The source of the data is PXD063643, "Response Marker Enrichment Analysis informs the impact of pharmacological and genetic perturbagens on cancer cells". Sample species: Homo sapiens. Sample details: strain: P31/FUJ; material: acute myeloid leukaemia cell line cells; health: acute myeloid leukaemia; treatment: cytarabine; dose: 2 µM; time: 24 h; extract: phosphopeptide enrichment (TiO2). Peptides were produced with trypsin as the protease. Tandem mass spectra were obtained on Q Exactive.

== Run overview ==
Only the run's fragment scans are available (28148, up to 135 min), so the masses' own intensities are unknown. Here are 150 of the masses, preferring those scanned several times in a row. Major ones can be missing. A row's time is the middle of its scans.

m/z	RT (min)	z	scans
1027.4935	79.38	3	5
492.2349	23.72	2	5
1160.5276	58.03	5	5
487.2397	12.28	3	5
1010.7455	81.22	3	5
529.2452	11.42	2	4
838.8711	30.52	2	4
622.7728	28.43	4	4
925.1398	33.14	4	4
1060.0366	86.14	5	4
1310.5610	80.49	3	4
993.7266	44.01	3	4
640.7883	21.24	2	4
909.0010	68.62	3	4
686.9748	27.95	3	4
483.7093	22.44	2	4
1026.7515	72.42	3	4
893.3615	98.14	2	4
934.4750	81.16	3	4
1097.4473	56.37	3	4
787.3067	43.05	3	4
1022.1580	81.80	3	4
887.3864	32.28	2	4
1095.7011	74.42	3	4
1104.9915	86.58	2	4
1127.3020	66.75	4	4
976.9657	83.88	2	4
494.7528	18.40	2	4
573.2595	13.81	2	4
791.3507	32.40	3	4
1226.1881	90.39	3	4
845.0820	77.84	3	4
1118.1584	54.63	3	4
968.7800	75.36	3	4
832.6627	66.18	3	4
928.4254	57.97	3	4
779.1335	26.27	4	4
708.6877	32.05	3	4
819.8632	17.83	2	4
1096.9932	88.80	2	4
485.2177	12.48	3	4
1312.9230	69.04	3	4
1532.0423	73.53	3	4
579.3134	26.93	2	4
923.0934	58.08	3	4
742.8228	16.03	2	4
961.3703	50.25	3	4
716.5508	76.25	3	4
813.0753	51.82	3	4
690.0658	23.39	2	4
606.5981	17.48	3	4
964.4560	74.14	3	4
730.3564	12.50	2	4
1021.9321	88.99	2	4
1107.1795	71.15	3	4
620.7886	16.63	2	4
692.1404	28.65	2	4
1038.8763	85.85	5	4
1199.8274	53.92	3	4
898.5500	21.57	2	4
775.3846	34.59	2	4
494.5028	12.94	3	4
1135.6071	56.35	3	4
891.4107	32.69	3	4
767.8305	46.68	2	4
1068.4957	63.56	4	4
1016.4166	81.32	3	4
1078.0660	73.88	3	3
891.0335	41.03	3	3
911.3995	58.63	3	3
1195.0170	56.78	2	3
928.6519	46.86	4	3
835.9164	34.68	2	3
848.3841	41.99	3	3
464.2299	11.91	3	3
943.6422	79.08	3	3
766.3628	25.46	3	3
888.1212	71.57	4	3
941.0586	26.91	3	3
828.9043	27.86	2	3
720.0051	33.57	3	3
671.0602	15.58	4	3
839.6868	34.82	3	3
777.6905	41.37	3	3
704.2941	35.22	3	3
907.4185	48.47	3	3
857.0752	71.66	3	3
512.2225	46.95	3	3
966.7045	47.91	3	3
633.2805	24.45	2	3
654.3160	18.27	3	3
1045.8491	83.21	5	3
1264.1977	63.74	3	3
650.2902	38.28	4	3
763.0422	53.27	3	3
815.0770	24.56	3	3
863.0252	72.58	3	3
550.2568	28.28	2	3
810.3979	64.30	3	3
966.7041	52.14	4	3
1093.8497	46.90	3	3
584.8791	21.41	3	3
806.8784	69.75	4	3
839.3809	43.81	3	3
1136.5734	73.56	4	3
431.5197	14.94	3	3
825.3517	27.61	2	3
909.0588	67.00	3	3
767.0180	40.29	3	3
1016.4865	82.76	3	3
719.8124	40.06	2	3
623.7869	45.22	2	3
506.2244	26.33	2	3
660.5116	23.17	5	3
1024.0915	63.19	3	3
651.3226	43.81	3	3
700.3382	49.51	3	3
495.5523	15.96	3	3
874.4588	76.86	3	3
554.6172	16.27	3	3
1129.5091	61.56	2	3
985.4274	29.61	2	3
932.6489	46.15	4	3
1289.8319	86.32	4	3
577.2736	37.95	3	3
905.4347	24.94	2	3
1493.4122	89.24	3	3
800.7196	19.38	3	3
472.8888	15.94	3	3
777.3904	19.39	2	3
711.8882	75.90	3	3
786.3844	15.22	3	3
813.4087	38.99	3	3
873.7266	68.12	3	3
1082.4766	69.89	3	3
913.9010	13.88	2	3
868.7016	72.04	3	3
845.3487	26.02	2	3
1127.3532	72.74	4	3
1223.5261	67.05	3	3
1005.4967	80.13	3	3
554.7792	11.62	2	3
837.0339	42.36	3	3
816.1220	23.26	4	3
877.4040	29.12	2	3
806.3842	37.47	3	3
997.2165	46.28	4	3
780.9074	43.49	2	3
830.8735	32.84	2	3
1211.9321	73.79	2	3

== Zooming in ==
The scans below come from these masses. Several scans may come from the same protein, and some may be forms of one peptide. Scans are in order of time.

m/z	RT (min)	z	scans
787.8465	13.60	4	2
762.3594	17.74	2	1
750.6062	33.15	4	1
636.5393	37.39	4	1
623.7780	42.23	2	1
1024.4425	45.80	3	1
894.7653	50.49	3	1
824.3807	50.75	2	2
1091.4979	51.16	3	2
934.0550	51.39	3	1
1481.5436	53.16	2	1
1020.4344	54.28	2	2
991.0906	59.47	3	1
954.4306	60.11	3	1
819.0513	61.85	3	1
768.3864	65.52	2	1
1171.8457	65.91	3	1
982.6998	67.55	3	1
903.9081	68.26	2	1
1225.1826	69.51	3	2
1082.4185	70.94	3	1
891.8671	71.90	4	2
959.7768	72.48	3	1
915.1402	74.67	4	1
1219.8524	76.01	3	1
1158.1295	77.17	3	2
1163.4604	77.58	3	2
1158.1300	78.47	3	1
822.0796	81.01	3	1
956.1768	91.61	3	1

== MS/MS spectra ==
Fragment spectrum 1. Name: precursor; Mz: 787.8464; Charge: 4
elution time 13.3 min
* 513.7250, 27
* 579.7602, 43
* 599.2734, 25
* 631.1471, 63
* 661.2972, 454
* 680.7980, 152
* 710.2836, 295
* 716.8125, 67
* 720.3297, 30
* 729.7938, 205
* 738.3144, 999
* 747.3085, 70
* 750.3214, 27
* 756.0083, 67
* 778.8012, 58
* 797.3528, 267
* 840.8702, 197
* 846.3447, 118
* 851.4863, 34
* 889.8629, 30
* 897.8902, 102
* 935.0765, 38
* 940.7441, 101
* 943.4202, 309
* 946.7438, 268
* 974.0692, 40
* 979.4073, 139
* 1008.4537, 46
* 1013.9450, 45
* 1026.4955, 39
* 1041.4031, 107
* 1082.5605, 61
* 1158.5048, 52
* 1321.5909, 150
Shortlist:
1. LVPRPGSGSSSGSSNSGSQPGSHPGS(+79.97)QSGSGER (65%)
2. LVPRPGSGSSSGSSNSGSQPGSHPGSQSGS(+79.97)GER (10%)
3. LVPRPGSGSSSGSSNSGSQPGSHPGSQS(+79.97)GSGER (10%)
The peaks do not settle the modification site.
Source protein: Mitogen-activated protein kinase kinase kinase kinase 4 (MAP4K4, O95819)
Fragment ions (first sequence): {"661.2972": "y14-98^2", "710.2836": "y14^2", "720.3297": "y7", "797.3528": "y17-98^2", "840.8702": "y18-98^2", "846.3447": "y17^2", "851.4863": "b9", "889.8629": "y18^2", "897.8902": "y19-98^2", "943.4202": "y10-98", "979.4073": "y31^3", "1041.4031": "y10", "1082.5605": "b12", "1321.5909": "y14-98"}

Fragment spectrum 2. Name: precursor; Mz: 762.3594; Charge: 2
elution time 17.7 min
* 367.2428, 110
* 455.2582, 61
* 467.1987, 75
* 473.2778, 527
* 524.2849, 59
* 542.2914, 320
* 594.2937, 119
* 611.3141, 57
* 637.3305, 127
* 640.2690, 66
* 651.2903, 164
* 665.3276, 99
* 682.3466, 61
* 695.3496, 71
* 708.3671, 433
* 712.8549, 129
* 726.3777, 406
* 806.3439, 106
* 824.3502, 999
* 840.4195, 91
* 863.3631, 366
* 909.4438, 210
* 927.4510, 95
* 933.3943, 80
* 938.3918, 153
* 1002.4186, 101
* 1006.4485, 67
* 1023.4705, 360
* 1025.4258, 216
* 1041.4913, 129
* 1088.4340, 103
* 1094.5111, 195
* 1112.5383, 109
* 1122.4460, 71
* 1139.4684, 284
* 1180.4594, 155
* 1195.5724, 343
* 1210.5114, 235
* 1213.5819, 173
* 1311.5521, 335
Shortlist:
1. VLTANSNPSS(+79.97)PSAAK (95%)
2. VLTANSNPSSPS(+79.97)AAK (5%)
The peaks do not settle the modification site.
Source protein: MRG/MORF4L-binding protein (MRGBP, Q9NV56)
Fragment ions (first sequence): {"455.2582": "y5-18", "542.2914": "y6-98", "640.2690": "y6", "682.3466": "b7-18", "726.3777": "y8-98", "806.3439": "y8-18", "824.3502": "y8", "840.4195": "y9-98", "927.4510": "y10-98", "938.3918": "y9", "1025.4258": "y10", "1041.4913": "y11-98", "1112.5383": "y12-98", "1122.4460": "y11-17", "1139.4684": "y11", "1210.5114": "y12", "1213.5819": "y13-98", "1311.5521": "y13"}

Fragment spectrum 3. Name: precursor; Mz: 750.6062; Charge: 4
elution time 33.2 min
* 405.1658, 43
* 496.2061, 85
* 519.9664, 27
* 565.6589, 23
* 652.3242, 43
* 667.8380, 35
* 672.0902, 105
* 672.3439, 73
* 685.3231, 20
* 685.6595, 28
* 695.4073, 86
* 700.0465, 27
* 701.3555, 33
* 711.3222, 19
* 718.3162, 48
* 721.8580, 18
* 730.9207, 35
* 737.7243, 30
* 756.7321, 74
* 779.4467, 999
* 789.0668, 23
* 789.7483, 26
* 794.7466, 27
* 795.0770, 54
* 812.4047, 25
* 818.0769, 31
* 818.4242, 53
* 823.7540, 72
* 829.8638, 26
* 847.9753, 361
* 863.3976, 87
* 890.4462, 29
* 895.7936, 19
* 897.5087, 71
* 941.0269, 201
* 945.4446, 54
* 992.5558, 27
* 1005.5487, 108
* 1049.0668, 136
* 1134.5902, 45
Shortlist:
1. S(+79.97)ESFSNGNSESVHPALQRPAEPQVPVR (45%)
2. SES(+79.97)FSNGNSESVHPALQRPAEPQVPVR (30%)
3. SESFS(+79.97)NGNSESVHPALQRPAEPQVPVR (20%)
The peaks do not settle the modification site.
Source protein: Mitogen-activated protein kinase kinase kinase kinase 4 (MAP4K4, O95819)
Fragment ions (first sequence): {"519.9664": "y14^3", "565.6589": "y15^3", "730.9207": "y13^2", "737.7243": "y20^3", "756.7321": "y21^3", "779.4467": "y14^2", "794.7466": "y22^3", "795.0770": "y22^3 M+1", "823.7540": "y23^3", "847.9753": "y15^2", "897.5087": "y16^2", "941.0269": "y17^2", "992.5558": "y9", "1005.5487": "y18^2", "1049.0668": "y19^2", "1134.5902": "y21^2"}

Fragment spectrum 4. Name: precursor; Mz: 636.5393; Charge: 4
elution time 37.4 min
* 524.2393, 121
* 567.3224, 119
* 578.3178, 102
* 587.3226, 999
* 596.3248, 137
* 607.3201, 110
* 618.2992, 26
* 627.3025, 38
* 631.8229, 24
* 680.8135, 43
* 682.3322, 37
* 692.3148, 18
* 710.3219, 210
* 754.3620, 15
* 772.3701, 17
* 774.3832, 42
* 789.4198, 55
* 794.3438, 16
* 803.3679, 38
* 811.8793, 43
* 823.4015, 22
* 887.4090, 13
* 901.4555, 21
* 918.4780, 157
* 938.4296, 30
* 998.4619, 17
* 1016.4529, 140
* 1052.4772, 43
Shortlist:
1. HGTDLWIDNMSSAVPNHS(+79.97)PEKK (90%)
Source protein: ADP-ribosylation factor GTPase-activating protein 2 (ARFGAP2, Q8N6H7)
Fragment ions: {"524.2393": "b5", "631.8229": "y12-98^2", "680.8135": "y12^2", "682.3322": "a6", "692.3148": "b6-18", "710.3219": "b6", "754.3620": "y14-98^2", "794.3438": "y14-18^2", "803.3679": "y14^2", "811.8793": "y15-98^2", "823.4015": "b7", "918.4780": "y8-98", "938.4296": "b8", "1016.4529": "y8", "1052.4772": "b9"}

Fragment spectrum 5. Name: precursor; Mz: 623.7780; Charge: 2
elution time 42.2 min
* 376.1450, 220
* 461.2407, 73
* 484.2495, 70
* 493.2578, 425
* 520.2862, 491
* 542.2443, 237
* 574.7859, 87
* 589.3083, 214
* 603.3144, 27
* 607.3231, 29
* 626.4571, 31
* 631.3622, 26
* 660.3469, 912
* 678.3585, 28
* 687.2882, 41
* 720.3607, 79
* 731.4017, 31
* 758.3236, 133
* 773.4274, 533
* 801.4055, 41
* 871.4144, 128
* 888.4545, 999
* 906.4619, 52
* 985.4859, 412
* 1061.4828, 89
Shortlist:
1. YPDIAS(+79.97)PTFR (99%)
Source protein: Neuron navigator 3 (NAV3, Q8IVL0)
Fragment ions: {"376.1450": "b3", "493.2578": "y9-98^2", "520.2862": "y4", "542.2443": "y9^2", "574.7859": "precursor-98^2", "589.3083": "y5-98", "660.3469": "y6-98", "687.2882": "y5", "758.3236": "y6", "773.4274": "y7-98", "871.4144": "y7", "888.4545": "y8-98"}

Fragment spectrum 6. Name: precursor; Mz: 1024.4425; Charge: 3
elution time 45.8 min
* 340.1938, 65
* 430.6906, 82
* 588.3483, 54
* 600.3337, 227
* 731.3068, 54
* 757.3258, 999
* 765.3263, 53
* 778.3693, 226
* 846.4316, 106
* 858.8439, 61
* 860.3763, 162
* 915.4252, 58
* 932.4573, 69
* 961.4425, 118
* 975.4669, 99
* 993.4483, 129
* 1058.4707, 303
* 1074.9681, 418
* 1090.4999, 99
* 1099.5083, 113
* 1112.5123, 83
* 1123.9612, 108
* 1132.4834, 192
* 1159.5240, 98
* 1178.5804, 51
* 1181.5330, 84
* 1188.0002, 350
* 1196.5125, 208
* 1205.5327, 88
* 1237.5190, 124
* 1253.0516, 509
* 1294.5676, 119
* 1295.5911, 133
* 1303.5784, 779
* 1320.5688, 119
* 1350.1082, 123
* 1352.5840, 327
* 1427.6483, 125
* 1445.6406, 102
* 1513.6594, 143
Shortlist:
1. GGGPVTLQDYRLPDS(+79.97)DDDEDEETAIQR (99%)
Source protein: Isoform 3 of Abscission/NoCut checkpoint regulator (ZFYVE19, Q96K21-3)
Fragment ions: {"588.3483": "y5", "846.4316": "y7", "858.8439": "y15-98^2", "961.4425": "y8", "993.4483": "y17-98^2", "1074.9681": "y18-98^2", "1090.4999": "y9", "1123.9612": "y18^2", "1132.4834": "y19-98^2", "1196.5125": "y20-98^2", "1205.5327": "y10", "1253.0516": "y21-98^2", "1303.5784": "y22-98^2", "1320.5688": "y11", "1352.5840": "y22^2"}

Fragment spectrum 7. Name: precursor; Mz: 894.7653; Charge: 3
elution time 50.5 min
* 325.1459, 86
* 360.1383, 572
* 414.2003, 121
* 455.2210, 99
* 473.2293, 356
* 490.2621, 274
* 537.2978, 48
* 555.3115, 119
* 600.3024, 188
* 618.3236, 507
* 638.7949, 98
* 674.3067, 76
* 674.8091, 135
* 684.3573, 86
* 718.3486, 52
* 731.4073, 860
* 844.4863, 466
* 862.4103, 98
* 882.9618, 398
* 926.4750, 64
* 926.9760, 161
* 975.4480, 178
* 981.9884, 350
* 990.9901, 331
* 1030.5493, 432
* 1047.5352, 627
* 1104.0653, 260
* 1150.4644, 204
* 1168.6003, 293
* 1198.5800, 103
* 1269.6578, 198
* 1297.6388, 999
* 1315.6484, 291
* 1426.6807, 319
Shortlist:
1. TEELIESPKLESS(+79.97)EGEIIQTVDR (55%)
2. TEELIESPKLES(+79.97)SEGEIIQTVDR (30%)
The peaks do not settle the modification site.
Source protein: Protein SCAF11 (SCAF11, Q99590)
Fragment ions (first sequence): {"360.1383": "b3", "455.2210": "b4-18", "473.2293": "b4", "490.2621": "y4", "555.3115": "internal PKLES", "600.3024": "y5-18", "618.3236": "y5", "731.4073": "y6", "844.4863": "y7", "975.4480": "y17-18^2", "1030.5493": "y9", "1269.6578": "b11", "1315.6484": "y12-98"}

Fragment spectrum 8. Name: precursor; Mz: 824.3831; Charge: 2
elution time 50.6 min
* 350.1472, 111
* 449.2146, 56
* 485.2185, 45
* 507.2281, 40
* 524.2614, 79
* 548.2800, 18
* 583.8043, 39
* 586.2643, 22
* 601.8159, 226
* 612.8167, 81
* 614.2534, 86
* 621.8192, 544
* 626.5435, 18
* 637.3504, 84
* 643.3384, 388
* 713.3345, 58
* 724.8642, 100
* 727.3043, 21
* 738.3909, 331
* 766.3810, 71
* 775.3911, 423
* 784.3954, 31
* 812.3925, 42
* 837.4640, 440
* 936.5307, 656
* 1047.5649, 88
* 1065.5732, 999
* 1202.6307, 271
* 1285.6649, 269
Shortlist:
1. TYT(+79.97)HEVVTLWYR (98%)
Source protein: Cyclin-dependent kinase 2 (CDK2, P24941) (or a close relative)
Fragment ions: {"350.1472": "internal WY", "485.2185": "b4-98", "524.2614": "y3", "601.8159": "y9^2", "614.2534": "b5-98", "637.3504": "y4", "643.3384": "y10-98^2", "724.8642": "y11-98^2", "738.3909": "y5", "775.3911": "precursor-98^2", "812.3925": "b7-98", "837.4640": "y6", "936.5307": "y7", "1047.5649": "y8-18", "1065.5732": "y8", "1202.6307": "y9", "1285.6649": "y10-98"}

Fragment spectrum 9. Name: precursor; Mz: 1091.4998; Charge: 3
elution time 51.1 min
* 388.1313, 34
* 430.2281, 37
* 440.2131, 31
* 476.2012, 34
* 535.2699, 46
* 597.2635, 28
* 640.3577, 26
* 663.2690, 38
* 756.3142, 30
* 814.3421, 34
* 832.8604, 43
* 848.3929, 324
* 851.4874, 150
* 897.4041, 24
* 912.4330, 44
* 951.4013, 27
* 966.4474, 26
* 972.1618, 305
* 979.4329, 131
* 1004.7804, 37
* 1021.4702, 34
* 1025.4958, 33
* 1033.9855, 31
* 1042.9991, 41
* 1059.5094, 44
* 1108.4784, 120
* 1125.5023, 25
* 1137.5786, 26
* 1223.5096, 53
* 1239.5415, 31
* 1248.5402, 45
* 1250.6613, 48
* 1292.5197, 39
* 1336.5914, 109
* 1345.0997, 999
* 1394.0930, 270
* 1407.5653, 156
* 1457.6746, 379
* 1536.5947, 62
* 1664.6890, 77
Shortlist:
1. IFPKPNLDITEEIKEDS(+79.97)DEMPSEC(+57.02)ISR (99%)
Source protein: RNA-binding region-containing protein 3 (RNPC3, Q96LT9)
Fragment ions: {"440.2131": "internal PNLD", "535.2699": "y4", "832.8604": "y14-98^2", "848.3929": "y7", "979.4329": "y8", "1004.7804": "y25^3", "1025.4958": "b17^2", "1108.4784": "y9", "1125.5023": "y19-98^2", "1223.5096": "y10", "1239.5415": "y21-98^2", "1292.5197": "y11-98", "1345.0997": "y23-98^2", "1394.0930": "y23^2", "1407.5653": "y12-98", "1457.6746": "y25-98^2", "1536.5947": "y13-98", "1664.6890": "y14-98"}

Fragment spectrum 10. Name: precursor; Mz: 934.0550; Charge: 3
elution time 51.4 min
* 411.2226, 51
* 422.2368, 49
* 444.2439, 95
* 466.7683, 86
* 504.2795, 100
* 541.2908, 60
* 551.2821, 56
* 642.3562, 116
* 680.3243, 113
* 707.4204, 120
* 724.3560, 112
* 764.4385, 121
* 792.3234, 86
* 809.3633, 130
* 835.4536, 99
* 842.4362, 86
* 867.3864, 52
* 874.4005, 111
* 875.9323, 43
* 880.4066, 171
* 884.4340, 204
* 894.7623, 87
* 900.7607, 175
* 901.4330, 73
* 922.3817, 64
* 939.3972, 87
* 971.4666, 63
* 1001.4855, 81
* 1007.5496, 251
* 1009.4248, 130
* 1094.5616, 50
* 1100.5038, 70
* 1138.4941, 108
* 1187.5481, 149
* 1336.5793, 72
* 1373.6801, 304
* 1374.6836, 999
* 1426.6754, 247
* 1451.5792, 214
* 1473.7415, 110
Shortlist:
1. TTQSM(+15.99)QDFPVVDS(+79.97)EEEAEEEFQK with an M+1 precursor (65%)
2. TTQS(+79.97)M(+15.99)QDFPVVDSEEEAEEEFQK with an M+1 precursor (10%)
3. T(+79.97)TQSM(+15.99)QDFPVVDSEEEAEEEFQK with an M+1 precursor (5%)
The peaks do not settle the modification site.
Source protein: Tuftelin-interacting protein 11 (TFIP11, Q9UBB9)
Fragment ions (first sequence): {"422.2368": "y3", "551.2821": "y4", "680.3243": "y5", "809.3633": "y6", "880.4066": "y7", "1138.4941": "y9", "1336.5793": "y11-98", "1451.5792": "y12-98"}

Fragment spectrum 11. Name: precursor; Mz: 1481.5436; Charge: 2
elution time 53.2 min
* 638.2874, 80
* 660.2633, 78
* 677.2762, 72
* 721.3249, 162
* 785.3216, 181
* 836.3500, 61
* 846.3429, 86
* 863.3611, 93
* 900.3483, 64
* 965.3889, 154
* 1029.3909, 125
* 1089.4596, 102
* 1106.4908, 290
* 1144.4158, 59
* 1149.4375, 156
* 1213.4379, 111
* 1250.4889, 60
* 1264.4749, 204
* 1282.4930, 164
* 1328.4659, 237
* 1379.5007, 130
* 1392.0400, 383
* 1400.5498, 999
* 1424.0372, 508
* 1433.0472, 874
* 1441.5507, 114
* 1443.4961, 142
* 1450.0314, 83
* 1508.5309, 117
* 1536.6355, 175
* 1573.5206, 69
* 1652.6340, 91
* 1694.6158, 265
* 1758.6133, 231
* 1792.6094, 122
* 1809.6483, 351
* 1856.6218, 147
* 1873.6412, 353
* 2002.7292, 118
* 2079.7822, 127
Shortlist:
1. SVDFNNWKDWEDDS(+79.97)DEDM(+15.99)SNFDR (99%)
Source protein: Prostaglandin E synthase 3 (PTGES3, Q15185)
Fragment ions: {"638.2874": "y5", "660.2633": "b6-17", "721.3249": "y6-64", "785.3216": "y6", "836.3500": "y7-64", "846.3429": "b7-17", "863.3611": "b7", "900.3483": "y7", "965.3889": "y8-64", "1029.3909": "y8", "1089.4596": "b9-17", "1106.4908": "b9", "1144.4158": "y9", "1213.4379": "y10-98", "1328.4659": "y11-98", "1443.4961": "y12-98", "1536.6355": "b12", "1758.6133": "y14-98", "1873.6412": "y15-98", "2079.7822": "b17-98"}

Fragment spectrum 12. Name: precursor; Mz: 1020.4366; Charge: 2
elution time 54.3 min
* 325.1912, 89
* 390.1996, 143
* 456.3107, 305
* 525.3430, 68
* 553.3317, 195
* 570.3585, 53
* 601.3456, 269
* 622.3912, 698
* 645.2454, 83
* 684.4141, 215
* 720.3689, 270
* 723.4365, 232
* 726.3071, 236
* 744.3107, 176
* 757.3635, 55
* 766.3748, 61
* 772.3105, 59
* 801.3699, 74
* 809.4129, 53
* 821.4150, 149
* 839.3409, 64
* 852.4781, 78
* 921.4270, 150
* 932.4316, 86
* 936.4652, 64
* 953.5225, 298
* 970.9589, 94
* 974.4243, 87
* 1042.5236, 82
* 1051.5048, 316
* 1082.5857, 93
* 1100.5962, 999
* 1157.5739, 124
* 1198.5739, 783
Shortlist:
1. ANSTS(+79.97)DSVFTETPS(+79.97)PVLK (35%)
2. ANS(+79.97)TSDSVFTETPS(+79.97)PVLK (30%)
3. ANST(+79.97)SDSVFTETPS(+79.97)PVLK (15%)
4. ANSTSDS(+79.97)VFTETPS(+79.97)PVLK (5%)
The peaks do not settle the modification site.
Source protein: Cdc42 effector protein 3 (CDC42EP3, Q9UKI2)
Fragment ions (first sequence): {"525.3430": "y5-98", "622.3912": "y6-98", "645.2454": "b7-98", "720.3689": "y6", "723.4365": "y7-98", "744.3107": "b8-98", "821.4150": "y7", "852.4781": "y8-98", "953.5225": "y9-98", "1051.5048": "y9", "1100.5962": "y10-98", "1198.5739": "y10"}

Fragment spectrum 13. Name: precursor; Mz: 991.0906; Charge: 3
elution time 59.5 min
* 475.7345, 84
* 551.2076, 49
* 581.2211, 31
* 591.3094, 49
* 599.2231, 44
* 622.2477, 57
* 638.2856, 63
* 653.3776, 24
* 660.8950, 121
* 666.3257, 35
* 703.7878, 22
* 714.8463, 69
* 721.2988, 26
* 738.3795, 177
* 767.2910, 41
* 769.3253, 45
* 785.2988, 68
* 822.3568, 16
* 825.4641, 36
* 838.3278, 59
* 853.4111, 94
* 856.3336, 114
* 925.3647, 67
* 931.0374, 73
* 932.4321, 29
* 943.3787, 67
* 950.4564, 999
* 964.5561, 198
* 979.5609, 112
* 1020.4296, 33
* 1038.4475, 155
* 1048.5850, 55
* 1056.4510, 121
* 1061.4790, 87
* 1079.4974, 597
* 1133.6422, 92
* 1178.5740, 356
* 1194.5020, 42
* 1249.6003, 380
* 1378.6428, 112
Shortlist:
1. EHNSMWASLSS(+79.97)PDAEAVEPDFSSIER (80%)
2. EHNSMWASLS(+79.97)SPDAEAVEPDFSSIER (15%)
The peaks do not settle the modification site.
Source protein: Inverted formin-2 (INF2, Q27J81)
Fragment ions (first sequence): {"475.7345": "y8^2", "581.2211": "b5-18", "591.3094": "y5", "599.2231": "b5", "738.3795": "y6", "767.2910": "b6-18", "785.2988": "b6", "838.3278": "b7-18", "853.4111": "y7", "856.3336": "b7", "925.3647": "b8-18", "932.4321": "y8-18", "943.3787": "b8", "950.4564": "y8", "1038.4475": "b9-18", "1056.4510": "b9", "1061.4790": "y9-18", "1079.4974": "y9", "1178.5740": "y10", "1249.6003": "y11", "1378.6428": "y12"}

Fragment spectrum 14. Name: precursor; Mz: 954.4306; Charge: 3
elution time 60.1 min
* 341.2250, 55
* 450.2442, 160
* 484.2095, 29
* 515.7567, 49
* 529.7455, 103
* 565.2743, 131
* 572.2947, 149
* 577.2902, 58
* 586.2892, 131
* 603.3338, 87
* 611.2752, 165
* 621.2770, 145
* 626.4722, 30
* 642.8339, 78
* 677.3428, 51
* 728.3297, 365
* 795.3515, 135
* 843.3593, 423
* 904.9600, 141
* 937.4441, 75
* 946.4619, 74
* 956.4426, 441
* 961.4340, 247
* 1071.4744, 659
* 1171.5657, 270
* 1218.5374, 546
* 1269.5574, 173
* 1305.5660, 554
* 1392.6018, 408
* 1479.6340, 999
Shortlist:
1. GSVTEHPSPS(+79.97)PLLSSSFDLDYDFQR (80%)
2. GSVTEHPS(+79.97)PSPLLSSSFDLDYDFQR (20%)
The peaks do not settle the modification site.
Source protein: Heterogeneous nuclear ribonucleoproteins C1/C2 (HNRNPC, P07910)
Fragment ions (first sequence): {"450.2442": "y3", "529.7455": "b11-98^2", "565.2743": "y4", "586.2892": "b12-98^2", "611.2752": "b6", "642.8339": "b13-98^2", "728.3297": "y5", "843.3593": "y6", "956.4426": "y7", "961.4340": "b10-98", "1071.4744": "y8", "1171.5657": "b12-98", "1218.5374": "y9", "1305.5660": "y10", "1392.6018": "y11", "1479.6340": "y12"}

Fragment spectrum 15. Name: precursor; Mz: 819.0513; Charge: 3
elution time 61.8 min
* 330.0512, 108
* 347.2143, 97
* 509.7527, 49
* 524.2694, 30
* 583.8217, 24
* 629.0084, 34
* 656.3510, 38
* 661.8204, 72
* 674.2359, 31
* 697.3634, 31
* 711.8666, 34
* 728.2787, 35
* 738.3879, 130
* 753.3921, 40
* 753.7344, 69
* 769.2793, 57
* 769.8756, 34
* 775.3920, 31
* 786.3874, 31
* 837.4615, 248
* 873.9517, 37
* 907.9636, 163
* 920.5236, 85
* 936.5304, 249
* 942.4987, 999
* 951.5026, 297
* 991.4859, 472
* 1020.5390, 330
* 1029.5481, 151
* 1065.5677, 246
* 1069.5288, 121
Shortlist:
1. AFGVPVRT(+79.97)Y(+79.97)THEVVTLWYR with an M+1 precursor (30%)
2. AFGVPVRTY(+79.97)T(+79.97)HEVVTLWYR with an M+1 precursor (30%)
3. AFGVPVRT(+79.97)YT(+79.97)HEVVTLWYR with an M+1 precursor (25%)
The peaks do not settle the modification site.
Source protein: Cyclin-dependent kinase 2 (CDK2, P24941)
Fragment ions (first sequence): {"524.2694": "y3", "738.3879": "y5", "837.4615": "y6", "936.5304": "y7", "991.4859": "y15-98^2", "1065.5677": "y8", "1069.5288": "y17-98^2"}

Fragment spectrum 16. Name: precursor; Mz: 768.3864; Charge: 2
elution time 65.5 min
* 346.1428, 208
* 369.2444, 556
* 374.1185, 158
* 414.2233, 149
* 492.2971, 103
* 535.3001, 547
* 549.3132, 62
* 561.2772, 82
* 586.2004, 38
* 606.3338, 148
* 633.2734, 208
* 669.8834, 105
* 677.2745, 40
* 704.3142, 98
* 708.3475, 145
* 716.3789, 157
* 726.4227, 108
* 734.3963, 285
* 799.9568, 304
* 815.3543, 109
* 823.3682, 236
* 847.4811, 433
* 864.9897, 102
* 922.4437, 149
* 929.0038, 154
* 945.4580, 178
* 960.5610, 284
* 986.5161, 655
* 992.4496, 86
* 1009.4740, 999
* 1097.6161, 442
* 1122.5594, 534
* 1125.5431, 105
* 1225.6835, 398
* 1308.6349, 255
Shortlist:
1. LNWLSVDFNNWK (99%)
Source protein: Prostaglandin E synthase 3 (PTGES3, Q15185)
Fragment ions: {"561.2772": "y4", "708.3475": "y5", "823.3682": "y6", "922.4437": "y7", "992.4496": "y8-17", "1009.4740": "y8", "1122.5594": "y9", "1308.6349": "y10"}

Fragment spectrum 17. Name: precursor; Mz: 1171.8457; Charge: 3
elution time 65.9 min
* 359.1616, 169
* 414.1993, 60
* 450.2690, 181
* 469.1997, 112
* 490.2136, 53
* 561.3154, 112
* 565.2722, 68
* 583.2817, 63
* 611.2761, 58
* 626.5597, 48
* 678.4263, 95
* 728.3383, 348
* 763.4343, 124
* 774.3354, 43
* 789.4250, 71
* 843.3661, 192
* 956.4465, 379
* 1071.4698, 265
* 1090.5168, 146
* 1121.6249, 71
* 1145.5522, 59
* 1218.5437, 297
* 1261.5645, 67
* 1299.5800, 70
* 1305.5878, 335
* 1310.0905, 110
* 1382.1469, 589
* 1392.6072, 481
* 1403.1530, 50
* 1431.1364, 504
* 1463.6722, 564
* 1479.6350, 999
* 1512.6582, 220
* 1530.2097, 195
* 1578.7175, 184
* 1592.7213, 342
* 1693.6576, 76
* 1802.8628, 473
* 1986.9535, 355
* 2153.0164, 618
Shortlist:
1. SAAEMYGSVTEHPS(+79.97)PSPLLSSSFDLDYDFQR (90%)
2. SAAEMYGSVTEHPSPS(+79.97)PLLSSSFDLDYDFQR (5%)
The peaks do not settle the modification site.
Source protein: Heterogeneous nuclear ribonucleoproteins C1/C2 (HNRNPC, P07910)
Fragment ions (first sequence): {"359.1616": "b4", "565.2722": "y4", "728.3383": "y5", "843.3661": "y6", "956.4465": "y7", "1071.4698": "y8", "1145.5522": "y20-98^2", "1218.5437": "y9", "1305.5878": "y10", "1382.1469": "y25-98^2", "1392.6072": "y11", "1431.1364": "y25^2", "1463.6722": "y26-98^2", "1479.6350": "y12", "1512.6582": "y26^2", "1592.7213": "y13", "1693.6576": "b16-18", "1802.8628": "y15", "1986.9535": "y17", "2153.0164": "y19-98"}

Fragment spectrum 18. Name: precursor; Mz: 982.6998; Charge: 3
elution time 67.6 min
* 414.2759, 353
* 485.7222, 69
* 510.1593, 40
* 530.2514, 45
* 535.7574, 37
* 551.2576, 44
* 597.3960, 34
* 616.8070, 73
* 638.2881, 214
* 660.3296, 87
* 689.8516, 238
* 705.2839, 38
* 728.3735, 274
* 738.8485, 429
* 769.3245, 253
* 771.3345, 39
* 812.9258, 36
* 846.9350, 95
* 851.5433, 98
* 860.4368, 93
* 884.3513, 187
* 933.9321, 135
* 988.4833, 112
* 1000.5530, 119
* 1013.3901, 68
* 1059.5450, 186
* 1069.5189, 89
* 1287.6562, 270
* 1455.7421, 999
Shortlist:
1. SVDFNNWKDWEDDS(+79.97)DEDMSNFDR (35%)
2. S(+79.97)VDFNNWKDWEDDSDEDMSNFDR (25%)
The peaks do not settle the modification site.
Source protein: Prostaglandin E synthase 3 (PTGES3, Q15185), if the peptide is right
Fragment ions (first sequence): {"551.2576": "y4", "638.2881": "y5", "769.3245": "y6", "884.3513": "y7", "1013.3901": "y8"}

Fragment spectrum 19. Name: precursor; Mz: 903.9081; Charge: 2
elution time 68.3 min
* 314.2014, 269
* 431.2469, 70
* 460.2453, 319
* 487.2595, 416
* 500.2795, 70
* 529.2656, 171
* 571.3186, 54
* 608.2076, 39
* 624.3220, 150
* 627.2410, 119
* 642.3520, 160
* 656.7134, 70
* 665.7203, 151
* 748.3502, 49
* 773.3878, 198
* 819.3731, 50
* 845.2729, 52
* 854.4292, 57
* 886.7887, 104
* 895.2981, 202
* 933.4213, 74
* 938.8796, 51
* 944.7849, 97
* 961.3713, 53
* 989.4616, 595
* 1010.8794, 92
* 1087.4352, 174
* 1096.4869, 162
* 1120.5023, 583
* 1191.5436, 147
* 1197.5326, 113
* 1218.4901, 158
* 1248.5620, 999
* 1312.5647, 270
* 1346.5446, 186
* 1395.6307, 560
Shortlist:
1. SLLFGAMSEMIS(+79.97)PSEK (95%)
Source protein: Treslin (TICRR, Q7Z2Z1)
Fragment ions: {"314.2014": "b3", "460.2453": "y4", "500.2795": "b5-18", "529.2656": "y5-98", "571.3186": "b6-18", "627.2410": "y5", "642.3520": "y6-98", "773.3878": "y7-98", "989.4616": "y9-98", "1087.4352": "y9", "1120.5023": "y10-98", "1191.5436": "y11-98", "1218.4901": "y10", "1248.5620": "y12-98", "1346.5446": "y12", "1395.6307": "y13-98"}

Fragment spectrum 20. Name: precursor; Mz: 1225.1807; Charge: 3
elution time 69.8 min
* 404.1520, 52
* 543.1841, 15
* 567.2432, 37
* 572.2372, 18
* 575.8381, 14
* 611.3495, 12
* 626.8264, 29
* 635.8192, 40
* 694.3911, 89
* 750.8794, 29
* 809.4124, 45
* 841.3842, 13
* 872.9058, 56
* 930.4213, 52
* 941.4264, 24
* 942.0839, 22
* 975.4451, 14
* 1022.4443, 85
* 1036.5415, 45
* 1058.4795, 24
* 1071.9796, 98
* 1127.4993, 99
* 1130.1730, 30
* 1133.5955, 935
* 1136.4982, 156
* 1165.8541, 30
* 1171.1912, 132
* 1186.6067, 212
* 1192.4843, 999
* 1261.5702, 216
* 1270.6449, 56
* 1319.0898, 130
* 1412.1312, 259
Shortlist:
1. (+42.01)-M(+15.99)VDYSVWDHIEVS(+79.97)DDEDETHPNIDTASLFR (99%)
Source protein: Hsp90 co-chaperone Cdc37 (CDC37, Q16543)
Fragment ions: {"404.1520": "b3", "626.8264": "y11-18^2", "635.8192": "y11^2", "694.3911": "y6", "750.8794": "y13^2", "809.4124": "y7", "872.9058": "y15^2", "930.4213": "y16^2", "1022.4443": "y18-98^2", "1036.5415": "y9", "1071.9796": "y19-98^2", "1133.5955": "y10", "1136.4982": "y20-98^2", "1261.5702": "y22-98^2", "1270.6449": "y11", "1319.0898": "y23-98^2", "1412.1312": "y24-98^2"}

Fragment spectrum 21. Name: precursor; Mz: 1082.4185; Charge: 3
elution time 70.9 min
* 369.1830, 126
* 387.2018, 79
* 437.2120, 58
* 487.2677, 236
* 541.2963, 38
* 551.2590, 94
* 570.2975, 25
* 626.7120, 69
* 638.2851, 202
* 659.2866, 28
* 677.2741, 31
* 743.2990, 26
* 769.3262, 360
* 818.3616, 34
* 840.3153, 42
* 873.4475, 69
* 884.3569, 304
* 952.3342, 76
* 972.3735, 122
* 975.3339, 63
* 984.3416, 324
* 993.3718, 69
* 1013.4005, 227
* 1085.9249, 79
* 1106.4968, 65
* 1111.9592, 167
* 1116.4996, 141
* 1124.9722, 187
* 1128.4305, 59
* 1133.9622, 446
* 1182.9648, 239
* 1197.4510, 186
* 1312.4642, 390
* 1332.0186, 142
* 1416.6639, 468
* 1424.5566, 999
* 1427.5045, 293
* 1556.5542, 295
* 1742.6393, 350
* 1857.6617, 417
Shortlist:
1. WLSVDFNNWKDWEDDS(+79.97)DEDMSNFDR (99%)
Source protein: Prostaglandin E synthase 3 (PTGES3, Q15185)
Fragment ions: {"387.2018": "b3", "437.2120": "y3", "551.2590": "y4", "638.2851": "y5", "769.3262": "y6", "884.3569": "y7", "993.3718": "y16-98^2", "1013.4005": "y8", "1128.4305": "y9", "1197.4510": "y10-98", "1312.4642": "y11-98", "1424.5566": "y23-98^2", "1427.5045": "y12-98", "1556.5542": "y13-98", "1742.6393": "y14-98", "1857.6617": "y15-98"}

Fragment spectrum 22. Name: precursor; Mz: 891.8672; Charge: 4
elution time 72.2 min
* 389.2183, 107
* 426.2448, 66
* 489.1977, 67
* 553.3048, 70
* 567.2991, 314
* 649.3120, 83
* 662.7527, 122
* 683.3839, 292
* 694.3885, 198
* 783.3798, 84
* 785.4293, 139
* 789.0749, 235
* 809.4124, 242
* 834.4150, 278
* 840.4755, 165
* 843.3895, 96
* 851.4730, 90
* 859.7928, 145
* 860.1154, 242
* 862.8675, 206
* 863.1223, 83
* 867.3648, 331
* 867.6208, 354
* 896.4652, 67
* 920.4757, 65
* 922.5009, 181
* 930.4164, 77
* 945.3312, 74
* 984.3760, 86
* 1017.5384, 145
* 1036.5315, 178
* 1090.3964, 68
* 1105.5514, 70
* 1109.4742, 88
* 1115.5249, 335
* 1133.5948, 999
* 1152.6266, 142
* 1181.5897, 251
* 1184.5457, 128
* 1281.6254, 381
Shortlist:
1. VDYS(+79.97)VWDHIEVS(+79.97)DDEDETHPNIDTASLFR (45%)
2. VDY(+79.97)SVWDHIEVS(+79.97)DDEDETHPNIDTASLFR (30%)
3. VDY(+79.97)S(+79.97)VWDHIEVSDDEDETHPNIDTASLFR (10%)
The peaks do not settle the modification site.
Source protein: Hsp90 co-chaperone Cdc37 (CDC37, Q16543), if the peptide is right
Fragment ions (first sequence): {"567.2991": "y10^2", "662.7527": "b10^2", "694.3885": "y6", "809.4124": "y7", "867.3648": "precursor-98^4", "867.6208": "precursor-98^4 M+1", "922.5009": "y8", "930.4164": "y16^2", "945.3312": "b7", "1036.5315": "y9", "1133.5948": "y10"}

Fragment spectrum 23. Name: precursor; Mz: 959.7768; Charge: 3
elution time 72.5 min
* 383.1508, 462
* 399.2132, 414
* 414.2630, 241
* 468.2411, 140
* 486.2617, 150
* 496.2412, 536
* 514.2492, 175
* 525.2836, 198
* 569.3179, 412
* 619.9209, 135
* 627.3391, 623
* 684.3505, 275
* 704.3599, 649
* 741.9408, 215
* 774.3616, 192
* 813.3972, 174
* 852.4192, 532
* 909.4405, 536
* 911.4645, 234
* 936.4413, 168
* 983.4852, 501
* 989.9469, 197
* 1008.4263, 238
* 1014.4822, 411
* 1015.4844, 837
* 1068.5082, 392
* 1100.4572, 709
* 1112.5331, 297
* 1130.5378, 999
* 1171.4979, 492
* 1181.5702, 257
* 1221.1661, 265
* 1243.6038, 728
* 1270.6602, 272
Shortlist:
1. DPTSLLGVLQAEADSTS(+79.97)EGLEDAVHSR (40%)
2. DPTSLLGVLQAEADS(+79.97)TSEGLEDAVHSR (35%)
3. DPTSLLGVLQAEADST(+79.97)SEGLEDAVHSR (15%)
The peaks do not settle the modification site.
Source protein: Inverted formin-2 (INF2, Q27J81)
Fragment ions (first sequence): {"383.1508": "b4-18", "399.2132": "y3", "496.2412": "b5-18", "514.2492": "b5", "569.3179": "y5", "627.3391": "b6", "684.3505": "b7", "813.3972": "y7", "909.4405": "y8-17", "983.4852": "y9", "1112.5331": "y10", "1181.5702": "y11-98"}

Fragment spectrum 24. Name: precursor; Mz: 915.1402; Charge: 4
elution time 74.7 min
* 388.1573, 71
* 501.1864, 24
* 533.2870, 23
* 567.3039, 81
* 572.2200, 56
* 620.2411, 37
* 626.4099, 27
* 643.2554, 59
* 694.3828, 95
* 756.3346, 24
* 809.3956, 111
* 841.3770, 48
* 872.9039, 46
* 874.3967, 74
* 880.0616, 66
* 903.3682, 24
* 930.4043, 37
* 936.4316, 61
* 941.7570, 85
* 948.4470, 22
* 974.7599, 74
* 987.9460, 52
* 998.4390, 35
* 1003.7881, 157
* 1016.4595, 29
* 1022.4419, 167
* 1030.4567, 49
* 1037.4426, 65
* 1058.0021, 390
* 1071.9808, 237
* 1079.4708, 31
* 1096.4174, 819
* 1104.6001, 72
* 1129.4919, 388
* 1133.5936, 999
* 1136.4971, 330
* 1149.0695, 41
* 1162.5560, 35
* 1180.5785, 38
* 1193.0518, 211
Against scan 20, the neutral mass is about 15.99 Da lighter. Recurring here: that scan's y6, y10 and y15^2. Shifted by that mass: scan 20's b3 to 388.1573.
Shortlist:
1. (+42.01)-MVDYSVWDHIEVS(+79.97)DDEDETHPNIDTASLFR (85%)
Source protein: Hsp90 co-chaperone Cdc37 (CDC37, Q16543)
Fragment ions: {"388.1573": "b3", "567.3039": "y10^2", "620.2411": "b5-18", "694.3828": "y6", "872.9039": "y15^2", "987.9460": "y17^2", "1022.4419": "y18-98^2", "1071.9808": "y19-98^2", "1133.5936": "y10", "1136.4971": "y20-98^2", "1193.0518": "y21-98^2"}

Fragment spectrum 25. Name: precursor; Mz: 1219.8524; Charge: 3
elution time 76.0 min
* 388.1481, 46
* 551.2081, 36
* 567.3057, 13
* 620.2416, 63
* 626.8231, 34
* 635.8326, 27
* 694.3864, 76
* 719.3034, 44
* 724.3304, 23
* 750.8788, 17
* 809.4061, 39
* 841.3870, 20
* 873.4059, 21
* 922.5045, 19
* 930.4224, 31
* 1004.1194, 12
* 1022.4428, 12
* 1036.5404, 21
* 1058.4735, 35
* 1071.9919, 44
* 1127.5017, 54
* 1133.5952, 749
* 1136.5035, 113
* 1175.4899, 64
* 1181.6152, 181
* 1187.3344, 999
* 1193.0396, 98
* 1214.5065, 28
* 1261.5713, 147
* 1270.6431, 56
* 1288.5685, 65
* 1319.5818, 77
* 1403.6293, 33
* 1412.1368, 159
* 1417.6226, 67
The same neutral mass as scan 24, at another charge. The peaks in common include scan 24's b3, y6, y10 and y10^2.
Shortlist:
1. (+42.01)-MVDYSVWDHIEVS(+79.97)DDEDETHPNIDTASLFR (98%)
Source protein: Hsp90 co-chaperone Cdc37 (CDC37, Q16543)
Fragment ions: {"388.1481": "b3", "551.2081": "b4", "567.3057": "y10^2", "620.2416": "b5-18", "626.8231": "y11-18^2", "635.8326": "y11^2", "694.3864": "y6", "719.3034": "b6-18", "750.8788": "y13^2", "809.4061": "y7", "922.5045": "y8", "930.4224": "y16^2", "1022.4428": "y18-98^2", "1036.5404": "y9", "1071.9919": "y19-98^2", "1133.5952": "y10", "1136.5035": "y20-98^2", "1175.4899": "b9", "1193.0396": "y21-98^2", "1261.5713": "y22-98^2", "1270.6431": "y11", "1288.5685": "b10", "1412.1368": "y24-98^2", "1417.6226": "b11"}

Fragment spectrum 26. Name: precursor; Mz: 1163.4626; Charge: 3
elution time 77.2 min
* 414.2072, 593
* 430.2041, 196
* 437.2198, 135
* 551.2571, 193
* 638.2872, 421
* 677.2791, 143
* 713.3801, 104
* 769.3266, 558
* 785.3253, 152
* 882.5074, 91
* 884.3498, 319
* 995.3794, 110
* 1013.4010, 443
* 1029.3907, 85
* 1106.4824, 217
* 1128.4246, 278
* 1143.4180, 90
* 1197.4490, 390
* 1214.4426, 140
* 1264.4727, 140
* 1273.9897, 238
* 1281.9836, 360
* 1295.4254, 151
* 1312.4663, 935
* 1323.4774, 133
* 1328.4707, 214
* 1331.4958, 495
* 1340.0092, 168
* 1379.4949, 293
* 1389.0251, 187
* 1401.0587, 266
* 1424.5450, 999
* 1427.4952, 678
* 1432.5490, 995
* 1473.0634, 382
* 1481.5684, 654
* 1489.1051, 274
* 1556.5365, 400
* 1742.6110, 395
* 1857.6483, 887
Against scan 21, this peptide measures about 243.13 Da heavier. Recurring here: scan 21's y3, y4, y5, y6, y7, y8 and y9.
Shortlist:
1. LNWLSVDFNNW(+15.99)KDWEDDS(+79.97)DEDMSNFDR (65%)
2. LNW(+15.99)LSVDFNNWKDWEDDS(+79.97)DEDMSNFDR (30%)
The peaks do not settle the modification site.
Source protein: Prostaglandin E synthase 3 (PTGES3, Q15185)
Fragment ions (first sequence): {"414.2072": "b3", "437.2198": "y3", "551.2571": "y4", "638.2872": "y5", "769.3266": "y6", "884.3498": "y7", "995.3794": "y8-18", "1013.4010": "y8", "1128.4246": "y9", "1143.4180": "y17^2", "1197.4490": "y10-98", "1281.9836": "y20-98^2", "1295.4254": "y10", "1312.4663": "y11-98", "1379.4949": "y21-18^2", "1389.0251": "y22-98^2", "1427.4952": "y12-98", "1432.5490": "y23-98^2", "1481.5684": "y23^2", "1489.1051": "y24-98^2", "1556.5365": "y13-98", "1742.6110": "y14-98", "1857.6483": "y15-98"}

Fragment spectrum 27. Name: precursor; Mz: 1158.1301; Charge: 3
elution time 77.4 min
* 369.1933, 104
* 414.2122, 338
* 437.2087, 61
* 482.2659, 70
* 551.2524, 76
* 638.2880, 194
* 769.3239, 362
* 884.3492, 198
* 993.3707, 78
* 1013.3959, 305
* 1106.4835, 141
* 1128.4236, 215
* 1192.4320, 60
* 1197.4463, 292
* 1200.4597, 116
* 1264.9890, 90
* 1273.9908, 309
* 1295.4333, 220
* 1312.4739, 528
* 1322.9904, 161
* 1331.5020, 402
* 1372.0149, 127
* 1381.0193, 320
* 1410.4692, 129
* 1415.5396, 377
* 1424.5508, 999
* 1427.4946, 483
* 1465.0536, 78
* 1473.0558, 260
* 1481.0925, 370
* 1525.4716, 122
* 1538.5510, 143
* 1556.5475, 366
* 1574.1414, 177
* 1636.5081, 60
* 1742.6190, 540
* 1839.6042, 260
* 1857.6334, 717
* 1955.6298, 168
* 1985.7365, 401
Against scan 21, this peptide measures about 227.13 Da heavier. The peaks in common include scan 21's y3, y4, y5, y6, y7, y8 and y9.
Shortlist:
1. LNWLSVDFNNWKDWEDDS(+79.97)DEDMSNFDR (99%)
Source protein: Prostaglandin E synthase 3 (PTGES3, Q15185)
Fragment ions: {"414.2122": "b3", "437.2087": "y3", "551.2524": "y4", "638.2880": "y5", "769.3239": "y6", "884.3492": "y7", "993.3707": "y16-98^2", "1013.3959": "y8", "1128.4236": "y9", "1192.4320": "y18^2", "1197.4463": "y10-98", "1200.4597": "y19-98^2", "1273.9908": "y20-98^2", "1295.4333": "y10", "1312.4739": "y11-98", "1322.9904": "y20^2", "1331.5020": "y21-98^2", "1381.0193": "y22-98^2", "1410.4692": "y11", "1424.5508": "y23-98^2", "1427.4946": "y12-98", "1465.0536": "y23-17^2", "1481.0925": "y24-98^2", "1525.4716": "y12", "1556.5475": "y13-98", "1574.1414": "y25-98^2", "1636.5081": "y13-18", "1742.6190": "y14-98", "1857.6334": "y15-98", "1955.6298": "y15", "1985.7365": "y16-98"}

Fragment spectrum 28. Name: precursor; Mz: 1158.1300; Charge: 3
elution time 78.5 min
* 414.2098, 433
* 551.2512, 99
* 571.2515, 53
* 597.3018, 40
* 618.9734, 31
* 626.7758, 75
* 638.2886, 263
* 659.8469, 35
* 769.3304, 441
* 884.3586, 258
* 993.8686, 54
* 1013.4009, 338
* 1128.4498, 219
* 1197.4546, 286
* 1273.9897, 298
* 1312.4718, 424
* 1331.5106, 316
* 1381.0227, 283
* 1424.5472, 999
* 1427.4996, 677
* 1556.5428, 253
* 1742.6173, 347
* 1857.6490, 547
The same precursor as scan 27. The peaks in common include scan 27's b3, y4, y5, y6, y7 and y8.
Shortlist:
1. LNWLSVDFNNWKDWEDDS(+79.97)DEDMSNFDR (99%)
Source protein: Prostaglandin E synthase 3 (PTGES3, Q15185)
Fragment ions: {"414.2098": "b3", "551.2512": "y4", "597.3018": "b5-17", "638.2886": "y5", "769.3304": "y6", "884.3586": "y7", "1013.4009": "y8", "1197.4546": "y10-98", "1273.9897": "y20-98^2", "1312.4718": "y11-98", "1331.5106": "y21-98^2", "1381.0227": "y22-98^2", "1424.5472": "y23-98^2", "1427.4996": "y12-98", "1556.5428": "y13-98", "1742.6173": "y14-98", "1857.6490": "y15-98"}

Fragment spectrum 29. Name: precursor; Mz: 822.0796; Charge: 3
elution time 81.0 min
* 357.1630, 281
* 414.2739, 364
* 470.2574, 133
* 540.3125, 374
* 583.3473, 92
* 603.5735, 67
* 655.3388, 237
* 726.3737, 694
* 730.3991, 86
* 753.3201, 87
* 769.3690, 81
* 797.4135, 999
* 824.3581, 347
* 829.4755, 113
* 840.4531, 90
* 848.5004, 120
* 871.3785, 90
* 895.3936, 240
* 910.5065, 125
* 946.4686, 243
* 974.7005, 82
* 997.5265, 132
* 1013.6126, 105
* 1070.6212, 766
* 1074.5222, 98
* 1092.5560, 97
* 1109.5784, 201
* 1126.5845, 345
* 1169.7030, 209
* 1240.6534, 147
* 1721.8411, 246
Shortlist:
1. ENLILQETSVIESLAADGS(+79.97)PGLK (99%)
Source protein: Nonsense-mediated mRNA decay factor SMG7 (SMG7, Q92540)
Fragment ions: {"414.2739": "y4", "470.2574": "b4", "540.3125": "y6-98", "583.3473": "b5", "655.3388": "y7-98", "726.3737": "y8-98", "753.3201": "y7", "797.4135": "y9-98", "824.3581": "y8", "840.4531": "b7", "895.3936": "y9", "910.5065": "y10-98", "997.5265": "y11-98", "1109.5784": "b10-18", "1126.5845": "y12-98"}

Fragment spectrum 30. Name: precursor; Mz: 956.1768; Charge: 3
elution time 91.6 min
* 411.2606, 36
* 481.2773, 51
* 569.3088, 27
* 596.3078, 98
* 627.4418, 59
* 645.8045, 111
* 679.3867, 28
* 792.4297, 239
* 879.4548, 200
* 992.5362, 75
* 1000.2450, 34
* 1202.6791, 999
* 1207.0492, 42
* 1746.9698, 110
Shortlist:
1. NAIS(+79.97)LPTIGGSQALM(+15.99)LPLLSPVTFNSK with an M+1 precursor (50%)
2. NAISLPTIGGS(+79.97)QALM(+15.99)LPLLSPVTFNSK with an M+1 precursor (25%)
3. NAISLPT(+79.97)IGGSQALM(+15.99)LPLLSPVTFNSK with an M+1 precursor (15%)
The peaks do not settle the modification site.
Source protein: Cdc42 effector protein 3 (CDC42EP3, Q9UKI2)
Fragment ions (first sequence): {"411.2606": "internal PLLS", "481.2773": "b5-98", "596.3078": "y5", "679.3867": "b7-98", "792.4297": "y7", "879.4548": "y8", "992.5362": "y9", "1202.6791": "y11"}

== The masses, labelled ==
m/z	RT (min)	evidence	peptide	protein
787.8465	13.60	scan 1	LVPRPGSGSSSGSSNSGSQPGSHPGS(+79.97)QSGSGER (site uncertain)	MAP4K4
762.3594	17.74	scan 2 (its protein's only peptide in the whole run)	VLTANSNPSS(+79.97)PSAAK (site uncertain)	MRGBP (rests on one peptide)
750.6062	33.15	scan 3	S(+79.97)ESFSNGNSESVHPALQRPAEPQVPVR (site uncertain)	MAP4K4
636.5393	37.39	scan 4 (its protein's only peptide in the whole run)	HGTDLWIDNMSSAVPNHS(+79.97)PEKK	ARFGAP2 (rests on one peptide)
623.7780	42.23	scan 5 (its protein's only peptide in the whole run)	YPDIAS(+79.97)PTFR	NAV3 (rests on one peptide)
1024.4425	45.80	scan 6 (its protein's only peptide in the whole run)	GGGPVTLQDYRLPDS(+79.97)DDDEDEETAIQR	ZFYVE19 (rests on one peptide)
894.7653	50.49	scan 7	TEELIESPKLESS(+79.97)EGEIIQTVDR (site uncertain)	SCAF11
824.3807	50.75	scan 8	TYT(+79.97)HEVVTLWYR	CDK2 (or a close relative)
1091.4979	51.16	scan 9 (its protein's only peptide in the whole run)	IFPKPNLDITEEIKEDS(+79.97)DEMPSEC(+57.02)ISR	RNPC3 (rests on one peptide)
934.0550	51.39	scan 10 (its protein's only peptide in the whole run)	TTQSM(+15.99)QDFPVVDS(+79.97)EEEAEEEFQK with an M+1 precursor (site uncertain)	TFIP11 (rests on one peptide)
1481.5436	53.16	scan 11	SVDFNNWKDWEDDS(+79.97)DEDM(+15.99)SNFDR	PTGES3
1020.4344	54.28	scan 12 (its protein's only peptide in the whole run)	ANSTS(+79.97)DSVFTETPS(+79.97)PVLK (site uncertain)	CDC42EP3 (rests on one peptide)
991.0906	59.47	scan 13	EHNSMWASLSS(+79.97)PDAEAVEPDFSSIER (site uncertain)	INF2
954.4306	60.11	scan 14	GSVTEHPSPS(+79.97)PLLSSSFDLDYDFQR (site uncertain)	HNRNPC
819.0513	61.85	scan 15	AFGVPVRT(+79.97)Y(+79.97)THEVVTLWYR with an M+1 precursor (site uncertain)	CDK2
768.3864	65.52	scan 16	LNWLSVDFNNWK	PTGES3
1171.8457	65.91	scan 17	SAAEMYGSVTEHPS(+79.97)PSPLLSSSFDLDYDFQR (site uncertain)	HNRNPC
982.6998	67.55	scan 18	SVDFNNWKDWEDDS(+79.97)DEDMSNFDR (only a guess)	PTGES3, if the peptide is right
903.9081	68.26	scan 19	SLLFGAMSEMIS(+79.97)PSEK	TICRR
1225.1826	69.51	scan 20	(+42.01)-M(+15.99)VDYSVWDHIEVS(+79.97)DDEDETHPNIDTASLFR	CDC37
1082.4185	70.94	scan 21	WLSVDFNNWKDWEDDS(+79.97)DEDMSNFDR	PTGES3
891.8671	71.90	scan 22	VDYS(+79.97)VWDHIEVS(+79.97)DDEDETHPNIDTASLFR (only a guess)	CDC37, if the peptide is right
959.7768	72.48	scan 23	DPTSLLGVLQAEADSTS(+79.97)EGLEDAVHSR (site uncertain)	INF2
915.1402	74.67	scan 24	(+42.01)-MVDYSVWDHIEVS(+79.97)DDEDETHPNIDTASLFR	CDC37
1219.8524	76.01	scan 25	(+42.01)-MVDYSVWDHIEVS(+79.97)DDEDETHPNIDTASLFR	CDC37
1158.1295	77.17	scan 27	LNWLSVDFNNWKDWEDDS(+79.97)DEDMSNFDR	PTGES3
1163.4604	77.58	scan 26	LNWLSVDFNNW(+15.99)KDWEDDS(+79.97)DEDMSNFDR (site uncertain)	PTGES3
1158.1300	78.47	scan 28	LNWLSVDFNNWKDWEDDS(+79.97)DEDMSNFDR	PTGES3
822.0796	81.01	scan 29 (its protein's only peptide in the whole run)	ENLILQETSVIESLAADGS(+79.97)PGLK	SMG7 (rests on one peptide)
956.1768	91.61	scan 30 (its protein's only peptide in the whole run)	NAIS(+79.97)LPTIGGSQALM(+15.99)LPLLSPVTFNSK with an M+1 precursor (site uncertain)	CDC42EP3 (rests on one peptide)

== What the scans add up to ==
- Scans 1 and 3: 2 peptides of Mitogen-activated protein kinase kinase kinase kinase 4 (MAP4K4, O95819). These scans cover residues 600-626 and 671-703 of its 1239 residues.
- Scans 8 and 15: 2 peptides of Cyclin-dependent kinase 2 (CDK2, P24941). These scans cover residues 151-169 of its 298 residues. 1 of the peptides could also come from a close relative.
- Scans 11, 16, 21, 26, 27 and 28: 4 peptides of Prostaglandin E synthase 3 (PTGES3, Q15185). These scans cover residues 96-122 of its 160 residues. Scan 18 may belong here too.
- Scans 12 and 30: 2 peptides of Cdc42 effector protein 3 (CDC42EP3, Q9UKI2). These scans cover residues 87-131 of its 254 residues.
- Scans 13 and 23: 2 peptides of Inverted formin-2 (INF2, Q27J81). These scans cover residues 579-604 and 1133-1159 of its 1249 residues.
- Scans 14 and 17: 2 peptides of Heterogeneous nuclear ribonucleoproteins C1/C2 (HNRNPC, P07910). These scans cover residues 100-130 of its 306 residues.